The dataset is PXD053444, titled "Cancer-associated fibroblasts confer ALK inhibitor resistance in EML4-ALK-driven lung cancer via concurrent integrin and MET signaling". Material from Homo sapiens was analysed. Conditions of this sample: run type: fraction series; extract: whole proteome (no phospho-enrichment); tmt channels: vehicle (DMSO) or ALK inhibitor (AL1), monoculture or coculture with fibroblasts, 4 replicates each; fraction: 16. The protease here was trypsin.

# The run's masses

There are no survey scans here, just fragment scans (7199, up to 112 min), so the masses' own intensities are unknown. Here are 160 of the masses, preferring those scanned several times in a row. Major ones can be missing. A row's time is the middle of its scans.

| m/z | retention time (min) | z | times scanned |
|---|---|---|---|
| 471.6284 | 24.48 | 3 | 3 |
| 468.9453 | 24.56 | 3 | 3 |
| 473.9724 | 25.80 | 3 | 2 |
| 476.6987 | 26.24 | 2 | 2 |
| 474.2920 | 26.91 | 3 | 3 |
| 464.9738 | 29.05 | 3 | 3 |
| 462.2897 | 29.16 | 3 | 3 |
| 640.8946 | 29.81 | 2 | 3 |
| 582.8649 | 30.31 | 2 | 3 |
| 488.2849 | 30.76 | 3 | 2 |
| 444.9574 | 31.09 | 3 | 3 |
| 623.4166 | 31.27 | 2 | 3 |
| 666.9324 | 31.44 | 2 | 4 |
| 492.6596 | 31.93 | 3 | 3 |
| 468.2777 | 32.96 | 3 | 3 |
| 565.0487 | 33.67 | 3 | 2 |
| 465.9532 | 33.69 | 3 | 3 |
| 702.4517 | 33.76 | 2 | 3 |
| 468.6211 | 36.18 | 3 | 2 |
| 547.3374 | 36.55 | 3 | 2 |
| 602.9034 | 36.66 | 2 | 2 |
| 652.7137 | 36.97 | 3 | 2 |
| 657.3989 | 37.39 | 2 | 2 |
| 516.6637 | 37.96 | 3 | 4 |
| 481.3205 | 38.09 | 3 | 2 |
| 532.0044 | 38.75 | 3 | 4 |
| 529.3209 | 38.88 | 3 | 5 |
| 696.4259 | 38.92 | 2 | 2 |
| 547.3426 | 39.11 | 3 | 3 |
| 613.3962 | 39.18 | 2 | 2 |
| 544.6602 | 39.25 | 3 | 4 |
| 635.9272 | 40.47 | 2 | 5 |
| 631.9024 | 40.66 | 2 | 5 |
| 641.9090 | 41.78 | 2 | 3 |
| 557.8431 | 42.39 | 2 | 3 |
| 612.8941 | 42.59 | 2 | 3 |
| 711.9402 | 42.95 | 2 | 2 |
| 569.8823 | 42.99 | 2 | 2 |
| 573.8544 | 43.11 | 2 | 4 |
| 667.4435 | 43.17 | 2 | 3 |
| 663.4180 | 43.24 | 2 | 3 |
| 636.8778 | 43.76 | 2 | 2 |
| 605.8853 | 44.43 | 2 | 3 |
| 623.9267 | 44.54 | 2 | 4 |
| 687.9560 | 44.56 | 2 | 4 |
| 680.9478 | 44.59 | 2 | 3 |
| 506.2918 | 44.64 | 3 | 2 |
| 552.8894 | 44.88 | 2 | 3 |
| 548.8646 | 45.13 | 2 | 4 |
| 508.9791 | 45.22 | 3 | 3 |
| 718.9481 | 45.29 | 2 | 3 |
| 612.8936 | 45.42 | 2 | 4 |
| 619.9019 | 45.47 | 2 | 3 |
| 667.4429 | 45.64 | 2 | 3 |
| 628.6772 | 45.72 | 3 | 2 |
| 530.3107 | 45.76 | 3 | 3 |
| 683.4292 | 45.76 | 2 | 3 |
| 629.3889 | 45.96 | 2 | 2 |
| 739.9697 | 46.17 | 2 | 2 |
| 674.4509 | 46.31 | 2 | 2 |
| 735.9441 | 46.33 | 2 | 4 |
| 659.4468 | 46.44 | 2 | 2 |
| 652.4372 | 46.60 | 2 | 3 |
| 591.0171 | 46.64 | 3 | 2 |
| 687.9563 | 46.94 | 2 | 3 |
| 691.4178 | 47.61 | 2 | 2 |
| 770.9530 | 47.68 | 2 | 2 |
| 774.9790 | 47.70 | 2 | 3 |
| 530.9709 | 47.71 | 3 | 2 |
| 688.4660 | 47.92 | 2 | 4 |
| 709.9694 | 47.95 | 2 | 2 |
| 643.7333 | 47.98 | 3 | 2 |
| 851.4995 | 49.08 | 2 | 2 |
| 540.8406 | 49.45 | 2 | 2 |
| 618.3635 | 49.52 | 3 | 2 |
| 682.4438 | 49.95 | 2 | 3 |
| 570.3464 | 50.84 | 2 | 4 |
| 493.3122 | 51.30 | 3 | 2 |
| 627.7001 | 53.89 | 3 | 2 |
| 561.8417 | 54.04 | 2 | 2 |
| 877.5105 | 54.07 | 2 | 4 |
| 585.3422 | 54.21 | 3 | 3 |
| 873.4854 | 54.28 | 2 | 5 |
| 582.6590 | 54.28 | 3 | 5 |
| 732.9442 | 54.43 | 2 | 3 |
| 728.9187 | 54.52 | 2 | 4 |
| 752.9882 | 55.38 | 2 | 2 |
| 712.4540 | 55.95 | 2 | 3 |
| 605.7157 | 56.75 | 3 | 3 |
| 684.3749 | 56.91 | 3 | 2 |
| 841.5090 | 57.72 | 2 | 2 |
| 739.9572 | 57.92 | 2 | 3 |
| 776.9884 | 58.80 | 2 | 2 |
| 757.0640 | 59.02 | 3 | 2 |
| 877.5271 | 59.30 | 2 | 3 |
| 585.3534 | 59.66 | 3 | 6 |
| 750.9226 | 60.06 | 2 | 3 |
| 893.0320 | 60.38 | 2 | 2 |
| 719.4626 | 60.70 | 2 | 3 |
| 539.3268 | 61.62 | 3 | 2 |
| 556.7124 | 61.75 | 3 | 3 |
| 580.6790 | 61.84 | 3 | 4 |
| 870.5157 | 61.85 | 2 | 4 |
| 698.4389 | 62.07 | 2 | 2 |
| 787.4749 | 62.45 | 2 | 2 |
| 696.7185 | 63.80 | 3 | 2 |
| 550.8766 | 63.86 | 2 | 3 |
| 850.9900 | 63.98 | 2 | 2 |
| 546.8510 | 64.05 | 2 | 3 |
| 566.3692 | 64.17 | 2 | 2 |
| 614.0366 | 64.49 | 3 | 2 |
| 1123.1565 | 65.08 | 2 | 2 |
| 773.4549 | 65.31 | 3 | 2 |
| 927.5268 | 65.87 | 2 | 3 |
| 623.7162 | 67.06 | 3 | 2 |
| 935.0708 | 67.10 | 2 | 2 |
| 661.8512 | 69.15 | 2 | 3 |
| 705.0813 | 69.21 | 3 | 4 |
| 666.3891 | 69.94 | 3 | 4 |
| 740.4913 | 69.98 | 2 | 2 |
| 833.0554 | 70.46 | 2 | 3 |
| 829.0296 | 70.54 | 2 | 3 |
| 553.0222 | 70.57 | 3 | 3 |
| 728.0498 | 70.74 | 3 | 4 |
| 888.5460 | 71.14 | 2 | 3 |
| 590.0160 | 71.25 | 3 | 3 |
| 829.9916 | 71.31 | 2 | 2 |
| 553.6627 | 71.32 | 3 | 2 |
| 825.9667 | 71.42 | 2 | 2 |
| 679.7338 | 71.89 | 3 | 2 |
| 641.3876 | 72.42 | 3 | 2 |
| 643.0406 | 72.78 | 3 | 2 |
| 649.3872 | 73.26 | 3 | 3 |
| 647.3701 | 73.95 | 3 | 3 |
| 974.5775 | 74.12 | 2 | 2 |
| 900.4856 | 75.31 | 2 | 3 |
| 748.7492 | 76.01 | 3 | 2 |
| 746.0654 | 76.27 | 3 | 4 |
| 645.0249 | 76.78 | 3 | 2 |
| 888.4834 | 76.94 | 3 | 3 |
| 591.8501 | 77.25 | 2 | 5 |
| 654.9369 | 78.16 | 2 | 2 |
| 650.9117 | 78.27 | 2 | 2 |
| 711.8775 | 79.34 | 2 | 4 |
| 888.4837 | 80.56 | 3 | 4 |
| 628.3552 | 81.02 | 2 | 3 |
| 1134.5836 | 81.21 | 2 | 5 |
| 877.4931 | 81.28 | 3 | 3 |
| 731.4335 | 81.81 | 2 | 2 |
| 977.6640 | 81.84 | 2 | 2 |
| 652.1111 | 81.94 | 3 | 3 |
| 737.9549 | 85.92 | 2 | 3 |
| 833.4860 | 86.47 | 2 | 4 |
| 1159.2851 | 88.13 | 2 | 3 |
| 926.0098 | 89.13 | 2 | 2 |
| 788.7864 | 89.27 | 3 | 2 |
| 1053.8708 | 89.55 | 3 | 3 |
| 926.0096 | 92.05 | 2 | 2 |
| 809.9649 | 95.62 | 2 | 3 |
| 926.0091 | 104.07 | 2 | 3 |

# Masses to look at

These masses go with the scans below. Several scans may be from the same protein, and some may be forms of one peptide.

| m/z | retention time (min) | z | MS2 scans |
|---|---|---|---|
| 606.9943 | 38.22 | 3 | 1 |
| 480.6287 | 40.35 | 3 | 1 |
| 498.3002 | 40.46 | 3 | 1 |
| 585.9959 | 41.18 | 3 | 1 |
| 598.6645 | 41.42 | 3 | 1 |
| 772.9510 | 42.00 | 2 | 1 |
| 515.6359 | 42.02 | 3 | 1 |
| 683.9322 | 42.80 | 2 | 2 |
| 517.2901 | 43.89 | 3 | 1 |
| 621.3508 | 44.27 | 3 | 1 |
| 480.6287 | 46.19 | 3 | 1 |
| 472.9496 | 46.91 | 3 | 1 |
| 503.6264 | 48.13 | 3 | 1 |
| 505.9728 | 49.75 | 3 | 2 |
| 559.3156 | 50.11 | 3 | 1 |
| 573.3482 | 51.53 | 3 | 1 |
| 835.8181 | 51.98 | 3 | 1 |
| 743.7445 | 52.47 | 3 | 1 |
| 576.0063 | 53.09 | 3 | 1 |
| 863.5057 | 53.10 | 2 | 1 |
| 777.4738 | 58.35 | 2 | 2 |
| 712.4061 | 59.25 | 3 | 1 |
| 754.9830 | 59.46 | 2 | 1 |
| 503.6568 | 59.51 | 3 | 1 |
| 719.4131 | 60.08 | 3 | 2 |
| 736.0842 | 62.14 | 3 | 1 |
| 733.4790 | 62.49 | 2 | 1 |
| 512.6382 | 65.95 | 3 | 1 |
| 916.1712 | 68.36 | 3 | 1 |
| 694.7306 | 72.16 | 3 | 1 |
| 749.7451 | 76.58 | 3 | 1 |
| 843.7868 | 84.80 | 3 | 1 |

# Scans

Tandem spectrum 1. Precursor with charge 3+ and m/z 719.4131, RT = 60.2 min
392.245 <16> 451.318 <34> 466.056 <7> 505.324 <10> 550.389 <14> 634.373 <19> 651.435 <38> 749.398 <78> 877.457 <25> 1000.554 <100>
Ions assigned:
- b1, 392.245
- y1, 451.318
- b2, 505.324
- y2, 550.389
- b3, 634.373
- y3, 651.435
- b4, 749.398
- b5, 877.457
What it could be:
1. (tmtpro)-SLEDQVEMLRTVK(tmtpro) (confidence 99%)

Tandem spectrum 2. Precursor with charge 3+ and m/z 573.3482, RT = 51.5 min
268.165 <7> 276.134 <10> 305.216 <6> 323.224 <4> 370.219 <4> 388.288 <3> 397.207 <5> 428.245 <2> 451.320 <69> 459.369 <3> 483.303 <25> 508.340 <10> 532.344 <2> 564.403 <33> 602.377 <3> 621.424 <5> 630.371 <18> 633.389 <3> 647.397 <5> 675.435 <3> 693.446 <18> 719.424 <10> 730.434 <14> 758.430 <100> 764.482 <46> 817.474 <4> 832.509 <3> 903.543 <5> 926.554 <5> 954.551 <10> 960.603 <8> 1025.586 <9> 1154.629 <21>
Ions assigned:
- int(PVA), 268.165
- int(FQ), 276.134
- tag ion, 305.216
- b3, 370.219
- int(PVAE), 397.207
- b7++, 428.245
- y1, 451.320
- b4, 483.303
- y2, 564.403
- a5, 602.377
- b5, 630.371
- y3-H2O, 675.435
- y3, 693.446
- a6, 730.434
- b6, 758.430
- y4, 764.482
- a8, 926.554
- b8, 954.551
- y6, 960.603
- b9, 1025.586
- b10, 1154.629
What it could be:
1. RNVIFQPVAELK(tmtpro) (confidence 99%)

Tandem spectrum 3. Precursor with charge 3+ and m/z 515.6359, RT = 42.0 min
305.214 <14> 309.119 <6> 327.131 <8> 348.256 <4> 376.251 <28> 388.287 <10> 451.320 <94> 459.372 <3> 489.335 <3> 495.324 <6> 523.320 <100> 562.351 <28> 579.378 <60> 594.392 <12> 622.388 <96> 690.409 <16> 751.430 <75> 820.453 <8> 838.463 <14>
Ions assigned:
- tag ion, 305.214
- a1, 348.256
- b1, 376.251
- y1, 451.320
- a2, 495.324
- b2, 523.320
- y2-NH3, 562.351
- y2, 579.378
- a3, 594.392
- b3, 622.388
- y3-NH3, 690.409
- b4, 751.430
- b5-H2O, 820.453
- b5, 838.463
What it could be:
1. (tmtpro)-AFVESQQK(tmtpro) (confidence 99%)

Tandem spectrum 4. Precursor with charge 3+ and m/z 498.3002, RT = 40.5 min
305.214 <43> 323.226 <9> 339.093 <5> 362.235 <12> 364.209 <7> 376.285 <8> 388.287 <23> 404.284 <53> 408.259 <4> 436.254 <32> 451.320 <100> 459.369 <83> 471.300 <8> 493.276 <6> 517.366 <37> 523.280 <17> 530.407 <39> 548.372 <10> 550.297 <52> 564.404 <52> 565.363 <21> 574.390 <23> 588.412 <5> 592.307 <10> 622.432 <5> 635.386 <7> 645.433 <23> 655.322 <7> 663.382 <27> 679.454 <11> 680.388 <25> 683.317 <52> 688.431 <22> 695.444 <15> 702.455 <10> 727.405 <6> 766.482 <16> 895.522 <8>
Ions assigned:
- tag ion, 305.214
- b1, 362.235
- b4++, 364.209
- y1, 451.320
- a2, 471.300
- y2, 564.404
- y3, 695.444
- b4, 727.405
- y4, 766.482
- y5, 895.522
What it could be:
1. (tmtpro)-GHVEAMLK(tmtpro) (confidence 99%)

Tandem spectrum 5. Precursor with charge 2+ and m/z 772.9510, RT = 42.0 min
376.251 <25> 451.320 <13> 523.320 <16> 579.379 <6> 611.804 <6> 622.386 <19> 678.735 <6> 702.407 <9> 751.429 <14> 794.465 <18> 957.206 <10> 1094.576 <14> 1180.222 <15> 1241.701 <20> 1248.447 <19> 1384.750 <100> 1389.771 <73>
Same neutral mass as scan 3, at another charge and at about the same time. The peaks in common include that scan's b1, b2, b3, b4, y1 and y2.
Ions assigned:
- b1, 376.251
- y1, 451.320
- b2, 523.320
- y2, 579.379
- b3, 622.386
- b4, 751.429
- y4, 794.465
- b7, 1094.576
What it could be:
1. (tmtpro)-AFVESQQK(tmtpro) (confidence 99%)

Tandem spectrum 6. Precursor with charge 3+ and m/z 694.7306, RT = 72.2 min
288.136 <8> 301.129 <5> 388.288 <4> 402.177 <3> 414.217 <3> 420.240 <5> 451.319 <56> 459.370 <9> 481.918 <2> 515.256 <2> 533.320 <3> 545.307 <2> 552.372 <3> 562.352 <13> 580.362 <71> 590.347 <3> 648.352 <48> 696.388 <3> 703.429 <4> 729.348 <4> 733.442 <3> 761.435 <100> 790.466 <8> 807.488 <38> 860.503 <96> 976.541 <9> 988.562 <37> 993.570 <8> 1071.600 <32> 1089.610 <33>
Ions assigned:
- int(TW), 288.136
- int(WN), 301.129
- int(TWN), 402.177
- b1, 420.240
- y1, 451.319
- b2, 533.320
- y2-H2O, 562.352
- y2, 580.362
- b3, 648.352
- a4, 733.442
- b4, 761.435
- y4-NH3, 790.466
- y4, 807.488
- b5, 860.503
- y5-NH3, 976.541
- b6, 988.562
- y5, 993.570
- b7-H2O, 1071.600
- b7, 1089.610
What it could be:
1. (tmtpro)-DLDLVQTWNLEK(tmtpro) (confidence 99%)

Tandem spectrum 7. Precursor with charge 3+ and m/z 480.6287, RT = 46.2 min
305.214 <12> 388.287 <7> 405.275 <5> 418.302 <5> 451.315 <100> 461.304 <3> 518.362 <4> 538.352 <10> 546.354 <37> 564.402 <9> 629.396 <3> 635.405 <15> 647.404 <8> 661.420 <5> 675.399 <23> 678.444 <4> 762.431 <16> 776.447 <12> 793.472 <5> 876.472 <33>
Ions assigned:
- tag ion, 305.214
- a1, 405.275
- y1, 451.315
- a2, 518.362
- b2, 546.354
- y2, 564.402
- b3-H2O, 629.396
- b3, 647.404
- y3-NH3, 661.420
- y3, 678.444
- b4, 762.431
- y4-NH3, 776.447
- y4, 793.472
- b5, 876.472
What it could be:
1. (tmtpro)-QLTDNLK(tmtpro) (confidence 90%)

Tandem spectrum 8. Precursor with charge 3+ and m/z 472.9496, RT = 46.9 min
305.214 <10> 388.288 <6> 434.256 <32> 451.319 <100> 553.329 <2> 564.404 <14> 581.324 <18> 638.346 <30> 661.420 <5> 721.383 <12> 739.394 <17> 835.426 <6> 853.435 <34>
Ions assigned:
- tag ion, 305.214
- b1, 434.256
- y1, 451.319
- a2, 553.329
- y2, 564.404
- b2, 581.324
- b3, 638.346
- y3-NH3, 661.420
- b4-H2O, 721.383
- b4, 739.394
- b5-H2O, 835.426
- b5, 853.435
What it could be:
1. (tmtpro)-EFGTNIK(tmtpro) (confidence 99%)

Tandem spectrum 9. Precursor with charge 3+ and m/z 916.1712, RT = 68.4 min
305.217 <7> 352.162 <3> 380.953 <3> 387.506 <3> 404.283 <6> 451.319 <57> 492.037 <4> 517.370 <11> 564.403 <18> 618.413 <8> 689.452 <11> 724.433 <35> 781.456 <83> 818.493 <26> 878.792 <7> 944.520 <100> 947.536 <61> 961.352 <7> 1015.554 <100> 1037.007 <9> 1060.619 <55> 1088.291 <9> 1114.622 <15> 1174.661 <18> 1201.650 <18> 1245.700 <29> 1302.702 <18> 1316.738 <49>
Ions assigned:
- b1, 404.283
- y1, 451.319
- b2, 517.370
- y2, 564.403
- b3, 618.413
- b4, 689.452
- y3, 724.433
- y4, 781.456
- b5, 818.493
- y5, 944.520
- b6, 947.536
- y6, 1015.554
- b7, 1060.619
- y7, 1114.622
- b8, 1174.661
- y8, 1201.650
- b9, 1245.700
- y9, 1302.702
- b10, 1316.738
What it could be:
1. (tmtpro)-VLTAEELNAAQTSVAYGC(cam)IK(tmtpro) (confidence 99%)

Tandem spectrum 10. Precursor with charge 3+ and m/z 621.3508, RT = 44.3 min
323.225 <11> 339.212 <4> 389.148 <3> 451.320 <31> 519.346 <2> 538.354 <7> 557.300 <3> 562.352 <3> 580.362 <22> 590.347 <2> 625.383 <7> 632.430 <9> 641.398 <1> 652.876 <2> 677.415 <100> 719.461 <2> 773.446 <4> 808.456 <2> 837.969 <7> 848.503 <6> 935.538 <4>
Ions assigned:
- y1, 451.320
- b2, 519.346
- y2, 538.354
- y3, 625.383
- b3, 632.430
- b4, 719.461
- b5, 848.503
- b6, 935.538
What it could be:
1. (tmtpro)-TLLSESSSQSSK(tmtpro) (confidence 99%)

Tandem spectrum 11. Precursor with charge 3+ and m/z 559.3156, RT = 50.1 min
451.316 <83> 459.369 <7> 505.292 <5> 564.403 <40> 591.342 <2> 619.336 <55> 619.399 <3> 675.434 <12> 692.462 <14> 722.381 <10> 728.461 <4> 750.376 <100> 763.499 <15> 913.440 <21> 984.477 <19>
Ions assigned:
- y1, 451.316
- b2, 505.292
- y2, 564.403
- a3, 591.342
- b3, 619.336
- y3-NH3, 675.434
- y3, 692.462
- a4, 722.381
- b4, 750.376
- y4, 763.499
- b5, 913.440
- b6, 984.477
What it could be:
1. (tmtpro)-AENMYAQIK(tmtpro) (confidence 99%)

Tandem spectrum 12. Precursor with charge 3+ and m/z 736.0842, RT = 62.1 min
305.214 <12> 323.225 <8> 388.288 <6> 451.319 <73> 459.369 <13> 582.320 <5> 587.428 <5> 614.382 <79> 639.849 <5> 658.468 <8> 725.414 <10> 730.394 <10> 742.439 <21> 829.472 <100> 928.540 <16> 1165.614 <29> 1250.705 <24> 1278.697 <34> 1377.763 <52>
Ions assigned:
- tag ion, 305.214
- y1, 451.319
- y2, 614.382
- b8++, 639.849
- y3-NH3, 725.414
- y3, 742.439
- y4, 829.472
- y5, 928.540
- b7, 1165.614
- a8, 1250.705
- b8, 1278.697
- b9, 1377.763
What it could be:
1. (tmtpro)-LREFEEGLVSQYK(tmtpro) (confidence 99%)

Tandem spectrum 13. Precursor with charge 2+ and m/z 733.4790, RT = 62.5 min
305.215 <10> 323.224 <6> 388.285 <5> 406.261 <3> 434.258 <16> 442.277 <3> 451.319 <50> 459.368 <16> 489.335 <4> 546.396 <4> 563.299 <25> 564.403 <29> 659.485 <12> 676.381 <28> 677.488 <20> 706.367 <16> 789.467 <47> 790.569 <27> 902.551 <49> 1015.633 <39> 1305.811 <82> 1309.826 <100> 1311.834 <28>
Ions assigned:
- tag ion, 305.215
- a1, 406.261
- b1, 434.258
- y1, 451.319
- y2-H2O, 546.396
- b2, 563.299
- y2, 564.403
- b3, 676.381
- y3, 677.488
- b4, 789.467
- y4, 790.569
- b5, 902.551
- b6, 1015.633
What it could be:
1. (tmtpro)-EELLLLK(tmtpro) (confidence 55%)
2. (tmtpro)-EEILLIK(tmtpro) (confidence 40%)
I/L variants: identical fragment masses.

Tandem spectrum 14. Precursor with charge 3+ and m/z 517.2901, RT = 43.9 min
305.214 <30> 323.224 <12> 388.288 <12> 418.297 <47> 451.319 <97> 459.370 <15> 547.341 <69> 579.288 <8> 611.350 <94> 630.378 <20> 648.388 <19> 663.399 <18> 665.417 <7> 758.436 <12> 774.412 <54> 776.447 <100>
Ions assigned:
- tag ion, 305.214
- b1, 418.297
- y1, 451.319
- b2, 547.341
- y2, 611.350
- b3-H2O, 630.378
- b3, 648.388
- b4-H2O, 758.436
- y3, 774.412
- b4, 776.447
What it could be:
1. (tmtpro)-LETQYC(cam)K(tmtpro) (confidence 99%)

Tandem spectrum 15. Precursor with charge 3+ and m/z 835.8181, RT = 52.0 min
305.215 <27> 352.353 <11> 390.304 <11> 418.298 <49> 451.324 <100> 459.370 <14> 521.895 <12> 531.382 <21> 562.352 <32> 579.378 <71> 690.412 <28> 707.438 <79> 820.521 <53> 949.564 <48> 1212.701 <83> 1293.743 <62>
Ions assigned:
- tag ion, 305.215
- a1, 390.304
- b1, 418.298
- y1, 451.324
- b2, 531.382
- y2-NH3, 562.352
- y2, 579.378
- y3-NH3, 690.412
- y3, 707.438
- y4, 820.521
- y5, 949.564
- b8, 1212.701
What it could be:
1. (tmtpro)-LLGRQQPDTELEIQQK(tmtpro) as its M+1 isotope (confidence 99%)

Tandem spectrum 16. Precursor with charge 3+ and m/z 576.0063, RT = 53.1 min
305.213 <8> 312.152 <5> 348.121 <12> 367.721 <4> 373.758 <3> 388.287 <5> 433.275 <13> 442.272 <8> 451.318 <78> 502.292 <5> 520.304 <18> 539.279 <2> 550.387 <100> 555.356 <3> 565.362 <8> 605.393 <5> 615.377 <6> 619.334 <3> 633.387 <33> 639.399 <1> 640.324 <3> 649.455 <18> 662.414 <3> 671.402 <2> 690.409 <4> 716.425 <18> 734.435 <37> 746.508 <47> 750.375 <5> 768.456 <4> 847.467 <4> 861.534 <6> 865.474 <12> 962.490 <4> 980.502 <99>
Ions assigned:
- tag ion, 305.213
- int(DPV), 312.152
- int(TMD), 348.121
- y4++, 373.758
- b1, 433.275
- y1, 451.318
- b2-H2O, 502.292
- b2, 520.304
- y2, 550.387
- a3, 605.393
- b3-H2O, 615.377
- b3, 633.387
- y3, 649.455
- b4-H2O, 716.425
- b4, 734.435
- y4, 746.508
- b5-H2O, 847.467
- y5, 861.534
- b5, 865.474
- b6-H2O, 962.490
- b6, 980.502
What it could be:
1. (tmtpro)-QSLTMDPVVK(tmtpro) (confidence 99%)
Probable co-eluting peptide: (tmtpro)-EANMPLPGYK(tmtpro) [z=3] - b3 619.334, y3 671.402, b4 750.375, y4 768.456

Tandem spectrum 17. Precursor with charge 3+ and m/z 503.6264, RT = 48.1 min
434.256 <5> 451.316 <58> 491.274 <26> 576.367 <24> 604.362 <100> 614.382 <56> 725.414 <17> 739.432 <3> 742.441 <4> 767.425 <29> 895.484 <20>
Ions assigned:
- b1, 434.256
- y1, 451.316
- b2, 491.274
- a3, 576.367
- b3, 604.362
- y2, 614.382
- y3-NH3, 725.414
- a4, 739.432
- y3, 742.441
- b4, 767.425
- b5, 895.484
What it could be:
1. (tmtpro)-EGLYQYK(tmtpro) (confidence 99%)

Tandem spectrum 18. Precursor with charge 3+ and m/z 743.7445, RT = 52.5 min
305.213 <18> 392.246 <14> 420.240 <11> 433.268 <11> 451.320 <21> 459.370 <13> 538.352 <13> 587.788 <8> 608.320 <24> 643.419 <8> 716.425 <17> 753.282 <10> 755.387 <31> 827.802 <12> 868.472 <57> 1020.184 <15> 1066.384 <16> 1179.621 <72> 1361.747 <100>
Ions assigned:
- tag ion, 305.213
- b1, 392.246
- y1, 451.320
- y2, 538.352
- b3, 608.320
- b4, 755.387
- b5, 868.472
- b8, 1179.621
- y9, 1361.747
What it could be:
1. (tmtpro)-STDFLPVDC(cam)PVRSK(tmtpro) (confidence 99%)

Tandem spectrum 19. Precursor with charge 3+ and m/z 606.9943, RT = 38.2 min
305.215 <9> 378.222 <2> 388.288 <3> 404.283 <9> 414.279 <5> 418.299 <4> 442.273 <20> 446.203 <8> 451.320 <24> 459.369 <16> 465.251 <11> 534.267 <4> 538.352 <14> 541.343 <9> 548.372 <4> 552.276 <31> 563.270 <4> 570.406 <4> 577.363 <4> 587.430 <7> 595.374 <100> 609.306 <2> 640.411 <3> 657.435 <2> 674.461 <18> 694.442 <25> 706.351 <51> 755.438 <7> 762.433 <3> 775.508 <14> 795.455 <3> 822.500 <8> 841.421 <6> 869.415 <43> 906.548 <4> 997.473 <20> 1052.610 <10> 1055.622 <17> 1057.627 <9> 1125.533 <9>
Ions assigned:
- tag ion, 305.215
- int(PGYQ), 446.203
- y1, 451.320
- b2-H2O, 534.267
- y2, 538.352
- b2, 552.276
- y3-H2O, 577.363
- y3, 595.374
- y4, 694.442
- b4, 706.351
- y5, 822.500
- a5, 841.421
- b5, 869.415
- b6, 997.473
- b7, 1125.533
What it could be:
1. (tmtpro)-C(cam)SPGYQQVGSK(tmtpro) (confidence 99%)

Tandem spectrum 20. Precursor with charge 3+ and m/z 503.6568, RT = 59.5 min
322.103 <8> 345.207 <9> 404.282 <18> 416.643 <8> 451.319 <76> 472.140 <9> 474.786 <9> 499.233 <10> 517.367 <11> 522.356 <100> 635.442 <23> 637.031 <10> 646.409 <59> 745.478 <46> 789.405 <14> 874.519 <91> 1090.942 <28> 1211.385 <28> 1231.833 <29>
Ions assigned:
- b1, 404.282
- y1, 451.319
- b2, 517.367
- y2, 522.356
- y3, 635.442
- b3, 646.409
- b4, 745.478
- b5, 874.519
What it could be:
1. (tmtpro)-VIEVELAK(tmtpro) (confidence 99%)

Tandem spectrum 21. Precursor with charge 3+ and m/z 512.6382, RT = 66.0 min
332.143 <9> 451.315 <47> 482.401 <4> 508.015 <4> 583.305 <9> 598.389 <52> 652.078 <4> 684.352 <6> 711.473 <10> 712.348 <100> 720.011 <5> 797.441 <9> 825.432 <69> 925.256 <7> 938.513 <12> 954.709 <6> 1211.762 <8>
Ions assigned:
- y1, 451.315
- b2, 583.305
- y2, 598.389
- a3, 684.352
- y3, 711.473
- b3, 712.348
- a4, 797.441
- b4, 825.432
- b5, 938.513
What it could be:
1. (tmtpro)-DYEILFK(tmtpro) (confidence 99%)

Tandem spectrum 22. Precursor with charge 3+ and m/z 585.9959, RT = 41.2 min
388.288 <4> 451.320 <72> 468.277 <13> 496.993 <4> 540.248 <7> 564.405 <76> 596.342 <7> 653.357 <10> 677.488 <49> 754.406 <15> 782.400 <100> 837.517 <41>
Ions assigned:
- y1, 451.320
- b1, 468.277
- b6++, 540.248
- y2, 564.405
- b2, 596.342
- b3, 653.357
- y3, 677.488
- a4, 754.406
- b4, 782.400
- y4, 837.517
What it could be:
1. (tmtpro)-YQGEHC(cam)LLK(tmtpro) (confidence 99%)

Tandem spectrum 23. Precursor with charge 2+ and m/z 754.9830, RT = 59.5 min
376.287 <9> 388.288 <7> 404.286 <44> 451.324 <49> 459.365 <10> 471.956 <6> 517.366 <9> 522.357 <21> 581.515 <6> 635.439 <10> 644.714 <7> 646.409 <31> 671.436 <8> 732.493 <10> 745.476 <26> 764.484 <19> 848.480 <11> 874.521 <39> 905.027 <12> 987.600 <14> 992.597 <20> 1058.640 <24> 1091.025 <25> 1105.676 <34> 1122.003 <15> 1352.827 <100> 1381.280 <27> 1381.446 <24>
The same neutral mass as scan 20, at another charge and at about the same time. Recurring here: scan 20's b1, b2, b3, b4, b5, y1, y2 and y3.
Ions assigned:
- a1, 376.287
- b1, 404.286
- y1, 451.324
- b2, 517.366
- y2, 522.357
- y3, 635.439
- b3, 646.409
- b4, 745.476
- y4, 764.484
- b5, 874.521
- b6, 987.600
- y6, 992.597
- b7, 1058.640
- y7, 1105.676
What it could be:
1. (tmtpro)-VIEVELAK(tmtpro) (confidence 99%)

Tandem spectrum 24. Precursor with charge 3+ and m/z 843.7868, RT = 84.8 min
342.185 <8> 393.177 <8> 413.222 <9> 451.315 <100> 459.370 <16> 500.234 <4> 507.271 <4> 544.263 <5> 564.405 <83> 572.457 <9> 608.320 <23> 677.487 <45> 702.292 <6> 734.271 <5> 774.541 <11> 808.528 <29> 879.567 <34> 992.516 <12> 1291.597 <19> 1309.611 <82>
Ions assigned:
- int(PLM), 342.185
- int(PLMA), 413.222
- y1, 451.315
- int(PSSLD), 500.234
- b2, 507.271
- int(PLMAM), 544.263
- y2, 564.405
- b3, 608.320
- y3, 677.487
- y4, 808.528
- y5, 879.567
- b7, 992.516
- b10-H2O, 1291.597
- b10, 1309.611
What it could be:
1. (tmtpro)-DSTPSSLDSDPLMAMLLK(tmtpro) (confidence 99%)

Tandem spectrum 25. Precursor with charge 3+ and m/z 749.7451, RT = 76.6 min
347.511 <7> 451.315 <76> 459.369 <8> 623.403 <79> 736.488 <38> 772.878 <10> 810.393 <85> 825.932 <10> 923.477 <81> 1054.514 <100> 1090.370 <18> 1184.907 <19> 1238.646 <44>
Ions assigned:
- y1, 451.315
- y3, 623.403
- y4, 736.488
- b4, 810.393
- b5, 923.477
- b6, 1054.514
- b8, 1238.646
What it could be:
1. (tmtpro)-DFQDLMLASGELTAK(tmtpro) (confidence 99%)

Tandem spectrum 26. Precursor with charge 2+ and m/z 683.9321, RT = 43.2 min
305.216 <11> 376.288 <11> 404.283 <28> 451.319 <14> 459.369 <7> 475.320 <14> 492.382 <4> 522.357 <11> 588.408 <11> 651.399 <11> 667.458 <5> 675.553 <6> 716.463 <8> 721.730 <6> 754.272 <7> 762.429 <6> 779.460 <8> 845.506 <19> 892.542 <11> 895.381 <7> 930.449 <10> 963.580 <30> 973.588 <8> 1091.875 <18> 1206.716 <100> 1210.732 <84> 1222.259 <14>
Ions assigned:
- tag ion, 305.216
- a1, 376.288
- b1, 404.283
- y1, 451.319
- b2, 475.320
- y2, 522.357
- b3, 588.408
- y3, 651.399
- b4, 716.463
- y4-NH3, 762.429
- y4, 779.460
- b5, 845.506
- y5, 892.542
- y6, 963.580
What it could be:
1. (tmtpro)-VALQEAK(tmtpro) (confidence 99%)

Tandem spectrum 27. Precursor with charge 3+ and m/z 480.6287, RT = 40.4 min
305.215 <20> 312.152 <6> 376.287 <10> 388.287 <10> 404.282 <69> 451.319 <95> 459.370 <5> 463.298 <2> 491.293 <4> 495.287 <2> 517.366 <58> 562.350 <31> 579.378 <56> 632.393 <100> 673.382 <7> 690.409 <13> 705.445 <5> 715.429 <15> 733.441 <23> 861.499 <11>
Ions assigned:
- tag ion, 305.215
- a1, 376.287
- b1, 404.282
- y1, 451.319
- b2, 517.366
- y2-NH3, 562.350
- y2, 579.378
- b3, 632.393
- y3-NH3, 690.409
- a4, 705.445
- b4-H2O, 715.429
- b4, 733.441
- b5, 861.499
What it could be:
1. (tmtpro)-VIDTQQK(tmtpro) (confidence 99%)

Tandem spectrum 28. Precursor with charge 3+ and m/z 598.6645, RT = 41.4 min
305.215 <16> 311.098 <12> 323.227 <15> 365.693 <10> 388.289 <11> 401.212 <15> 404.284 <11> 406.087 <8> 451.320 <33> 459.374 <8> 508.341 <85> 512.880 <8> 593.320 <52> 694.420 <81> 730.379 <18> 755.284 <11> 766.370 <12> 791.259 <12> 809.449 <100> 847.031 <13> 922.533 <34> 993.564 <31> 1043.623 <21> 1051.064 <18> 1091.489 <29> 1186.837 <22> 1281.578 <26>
Ions assigned:
- tag ion, 305.215
- b4++, 365.693
- b5++, 401.212
- y1, 451.320
- y2, 508.341
- b3, 593.320
- y3, 694.420
- b4, 730.379
- y4, 809.449
- y5, 922.533
- y6, 993.564
What it could be:
1. (tmtpro)-SNSHAAIDWGK(tmtpro) (confidence 99%)

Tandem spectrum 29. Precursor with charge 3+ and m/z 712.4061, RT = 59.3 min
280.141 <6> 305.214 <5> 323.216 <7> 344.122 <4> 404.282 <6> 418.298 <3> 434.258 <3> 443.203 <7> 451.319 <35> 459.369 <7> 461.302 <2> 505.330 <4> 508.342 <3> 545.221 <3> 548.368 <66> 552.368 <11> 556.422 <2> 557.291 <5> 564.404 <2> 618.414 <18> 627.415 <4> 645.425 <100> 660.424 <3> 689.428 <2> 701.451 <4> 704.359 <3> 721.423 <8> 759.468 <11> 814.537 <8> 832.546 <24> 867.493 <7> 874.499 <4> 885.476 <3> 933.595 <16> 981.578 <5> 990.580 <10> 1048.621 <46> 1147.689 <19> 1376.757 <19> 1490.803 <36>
Ions assigned:
- tag ion, 305.214
- y3++, 323.216
- int(NDN), 344.122
- b1, 404.282
- y1, 451.319
- b2, 505.330
- y2, 548.368
- b3, 618.414
- y3-H2O, 627.415
- y3, 645.425
- b4-H2O, 701.451
- y4, 759.468
- b5-H2O, 814.537
- b5, 832.546
- y5, 874.499
- b6, 933.595
- b7, 1048.621
- b8, 1147.689
- b10, 1376.757
- b11, 1490.803
What it could be:
1. (tmtpro)-VTITLTDVNDNPPK(tmtpro) (confidence 90%)

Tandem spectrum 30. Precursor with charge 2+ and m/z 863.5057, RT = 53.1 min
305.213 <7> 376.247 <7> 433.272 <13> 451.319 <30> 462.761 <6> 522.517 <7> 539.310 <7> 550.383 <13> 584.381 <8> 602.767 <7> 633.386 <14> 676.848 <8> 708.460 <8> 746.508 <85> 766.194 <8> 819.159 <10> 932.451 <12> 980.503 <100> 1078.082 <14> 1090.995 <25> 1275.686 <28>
Same neutral mass as scan 16, in a different charge state and at about the same time. The peaks in common include scan 16's b1, b3, b6, y1, y2 and y4.
Ions assigned:
- tag ion, 305.213
- b1, 433.272
- y1, 451.319
- y2, 550.383
- b3, 633.386
- y4, 746.508
- b6, 980.503
- b9, 1275.686
What it could be:
1. (tmtpro)-QSLTMDPVVK(tmtpro) (confidence 99%)

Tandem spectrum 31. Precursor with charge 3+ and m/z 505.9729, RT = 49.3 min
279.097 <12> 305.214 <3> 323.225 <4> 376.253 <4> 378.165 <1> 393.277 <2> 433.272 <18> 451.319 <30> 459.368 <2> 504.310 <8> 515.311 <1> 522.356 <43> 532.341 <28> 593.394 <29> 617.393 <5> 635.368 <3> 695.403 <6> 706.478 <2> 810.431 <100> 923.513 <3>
Ions assigned:
- int(YD), 279.097
- tag ion, 305.214
- int(VYD), 378.165
- b1, 433.272
- y1, 451.319
- b2-NH3, 515.311
- y2, 522.356
- b2, 532.341
- y3, 593.394
- b3, 695.403
- y4, 706.478
- b4, 810.431
- b5, 923.513
What it could be:
1. (tmtpro)-QVYDIAAK(tmtpro) (confidence 99%)

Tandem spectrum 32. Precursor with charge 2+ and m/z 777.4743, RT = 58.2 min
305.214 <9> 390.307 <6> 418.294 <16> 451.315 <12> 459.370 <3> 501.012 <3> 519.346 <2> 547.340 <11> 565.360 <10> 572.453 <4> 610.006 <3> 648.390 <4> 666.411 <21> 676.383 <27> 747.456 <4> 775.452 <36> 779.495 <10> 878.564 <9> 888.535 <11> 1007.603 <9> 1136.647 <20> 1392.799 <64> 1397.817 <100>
Ions assigned:
- tag ion, 305.214
- a1, 390.307
- b1, 418.294
- y1, 451.315
- a2, 519.346
- b2, 547.340
- y2, 565.360
- a3, 648.390
- y3, 666.411
- b3, 676.383
- a4, 747.456
- b4, 775.452
- y4, 779.495
- y5, 878.564
- b5, 888.535
- y6, 1007.603
- y7, 1136.647
What it could be:
1. (tmtpro)-LEEVLTNK(tmtpro) (confidence 99%)

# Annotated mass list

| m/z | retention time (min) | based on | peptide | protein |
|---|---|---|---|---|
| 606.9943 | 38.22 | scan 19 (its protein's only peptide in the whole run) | (tmtpro)-C(cam)SPGYQQVGSK(tmtpro) | CRELD1 (rests on one peptide) |
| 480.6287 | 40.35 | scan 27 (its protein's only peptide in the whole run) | (tmtpro)-VIDTQQK(tmtpro) | PFDN1 (rests on one peptide) |
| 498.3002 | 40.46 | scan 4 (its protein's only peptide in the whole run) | (tmtpro)-GHVEAMLK(tmtpro) | RIN2 (rests on one peptide) |
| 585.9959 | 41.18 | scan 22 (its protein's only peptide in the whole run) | (tmtpro)-YQGEHC(cam)LLK(tmtpro) | TRNT1 (rests on one peptide) |
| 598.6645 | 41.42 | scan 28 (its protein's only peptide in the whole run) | (tmtpro)-SNSHAAIDWGK(tmtpro) | SUPT6H (rests on one peptide) |
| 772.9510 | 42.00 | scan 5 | (tmtpro)-AFVESQQK(tmtpro) | MACF1 |
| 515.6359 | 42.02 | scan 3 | (tmtpro)-AFVESQQK(tmtpro) | MACF1 |
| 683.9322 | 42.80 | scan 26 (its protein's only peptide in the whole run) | (tmtpro)-VALQEAK(tmtpro) | CCNL1 (rests on one peptide) |
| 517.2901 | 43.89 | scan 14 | (tmtpro)-LETQYC(cam)K(tmtpro) | MACF1 |
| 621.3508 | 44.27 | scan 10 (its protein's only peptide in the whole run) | (tmtpro)-TLLSESSSQSSK(tmtpro) | USP24 (rests on one peptide) |
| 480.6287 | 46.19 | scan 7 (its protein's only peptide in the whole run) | (tmtpro)-QLTDNLK(tmtpro) | CD109 (rests on one peptide) |
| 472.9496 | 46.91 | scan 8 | (tmtpro)-EFGTNIK(tmtpro) | HSP90B1 (or a close relative) |
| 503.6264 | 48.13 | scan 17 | (tmtpro)-EGLYQYK(tmtpro) | EIF3A |
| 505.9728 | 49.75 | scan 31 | (tmtpro)-QVYDIAAK(tmtpro) | AGPS |
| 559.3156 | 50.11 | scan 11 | (tmtpro)-AENMYAQIK(tmtpro) | MACF1 |
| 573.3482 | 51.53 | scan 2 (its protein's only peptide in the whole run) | RNVIFQPVAELK(tmtpro) | PFKP (rests on one peptide) |
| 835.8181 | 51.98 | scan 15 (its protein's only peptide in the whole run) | (tmtpro)-LLGRQQPDTELEIQQK(tmtpro) as its M+1 isotope | IARS2 (rests on one peptide) |
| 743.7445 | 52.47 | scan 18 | (tmtpro)-STDFLPVDC(cam)PVRSK(tmtpro) | RNF213 |
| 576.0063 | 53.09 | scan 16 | (tmtpro)-QSLTMDPVVK(tmtpro) | HSPA4 |
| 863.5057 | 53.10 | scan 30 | (tmtpro)-QSLTMDPVVK(tmtpro) | HSPA4 |
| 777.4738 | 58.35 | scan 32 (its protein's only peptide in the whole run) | (tmtpro)-LEEVLTNK(tmtpro) | GSTO1 (rests on one peptide) |
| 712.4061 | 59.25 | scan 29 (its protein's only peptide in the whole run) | (tmtpro)-VTITLTDVNDNPPK(tmtpro) | CDH11 (rests on one peptide) |
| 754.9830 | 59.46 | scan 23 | (tmtpro)-VIEVELAK(tmtpro) | MACF1 |
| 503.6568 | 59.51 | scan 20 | (tmtpro)-VIEVELAK(tmtpro) | MACF1 |
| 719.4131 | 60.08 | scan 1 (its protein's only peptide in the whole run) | (tmtpro)-SLEDQVEMLRTVK(tmtpro) | PRKCSH (rests on one peptide) |
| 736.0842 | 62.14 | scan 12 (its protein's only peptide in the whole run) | (tmtpro)-LREFEEGLVSQYK(tmtpro) | NOC3L (rests on one peptide) |
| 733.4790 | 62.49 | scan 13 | (tmtpro)-EELLLLK(tmtpro) (I or L uncertain) | RNF213 (or a close relative) |
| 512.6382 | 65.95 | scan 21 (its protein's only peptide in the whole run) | (tmtpro)-DYEILFK(tmtpro) | GGH (rests on one peptide) |
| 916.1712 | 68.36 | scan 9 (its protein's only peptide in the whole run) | (tmtpro)-VLTAEELNAAQTSVAYGC(cam)IK(tmtpro) | RARS1 (rests on one peptide) |
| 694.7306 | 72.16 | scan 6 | (tmtpro)-DLDLVQTWNLEK(tmtpro) | MACF1 |
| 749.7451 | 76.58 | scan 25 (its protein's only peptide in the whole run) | (tmtpro)-DFQDLMLASGELTAK(tmtpro) | MMAA (rests on one peptide) |
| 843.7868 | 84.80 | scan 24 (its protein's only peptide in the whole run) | (tmtpro)-DSTPSSLDSDPLMAMLLK(tmtpro) | NAV1 (rests on one peptide) |

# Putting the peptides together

- Scans 3, 5, 6, 11, 14, 20 and 23: 5 peptides of Microtubule-actin cross-linking factor 1, isoforms 1/2/3/4/5 (MACF1, Q9UPN3). These scans cover residues 661-667, 966-977, 1359-1366, 5865-5873 and 6258-6265 of its 7388 residues.
- Scans 13 and 18: 2 peptides of E3 ubiquitin-protein ligase RNF213 (RNF213, Q63HN8). These scans cover residues 606-619 and 1145-1151 of its 5207 residues. 1 of the peptides could also come from a close relative.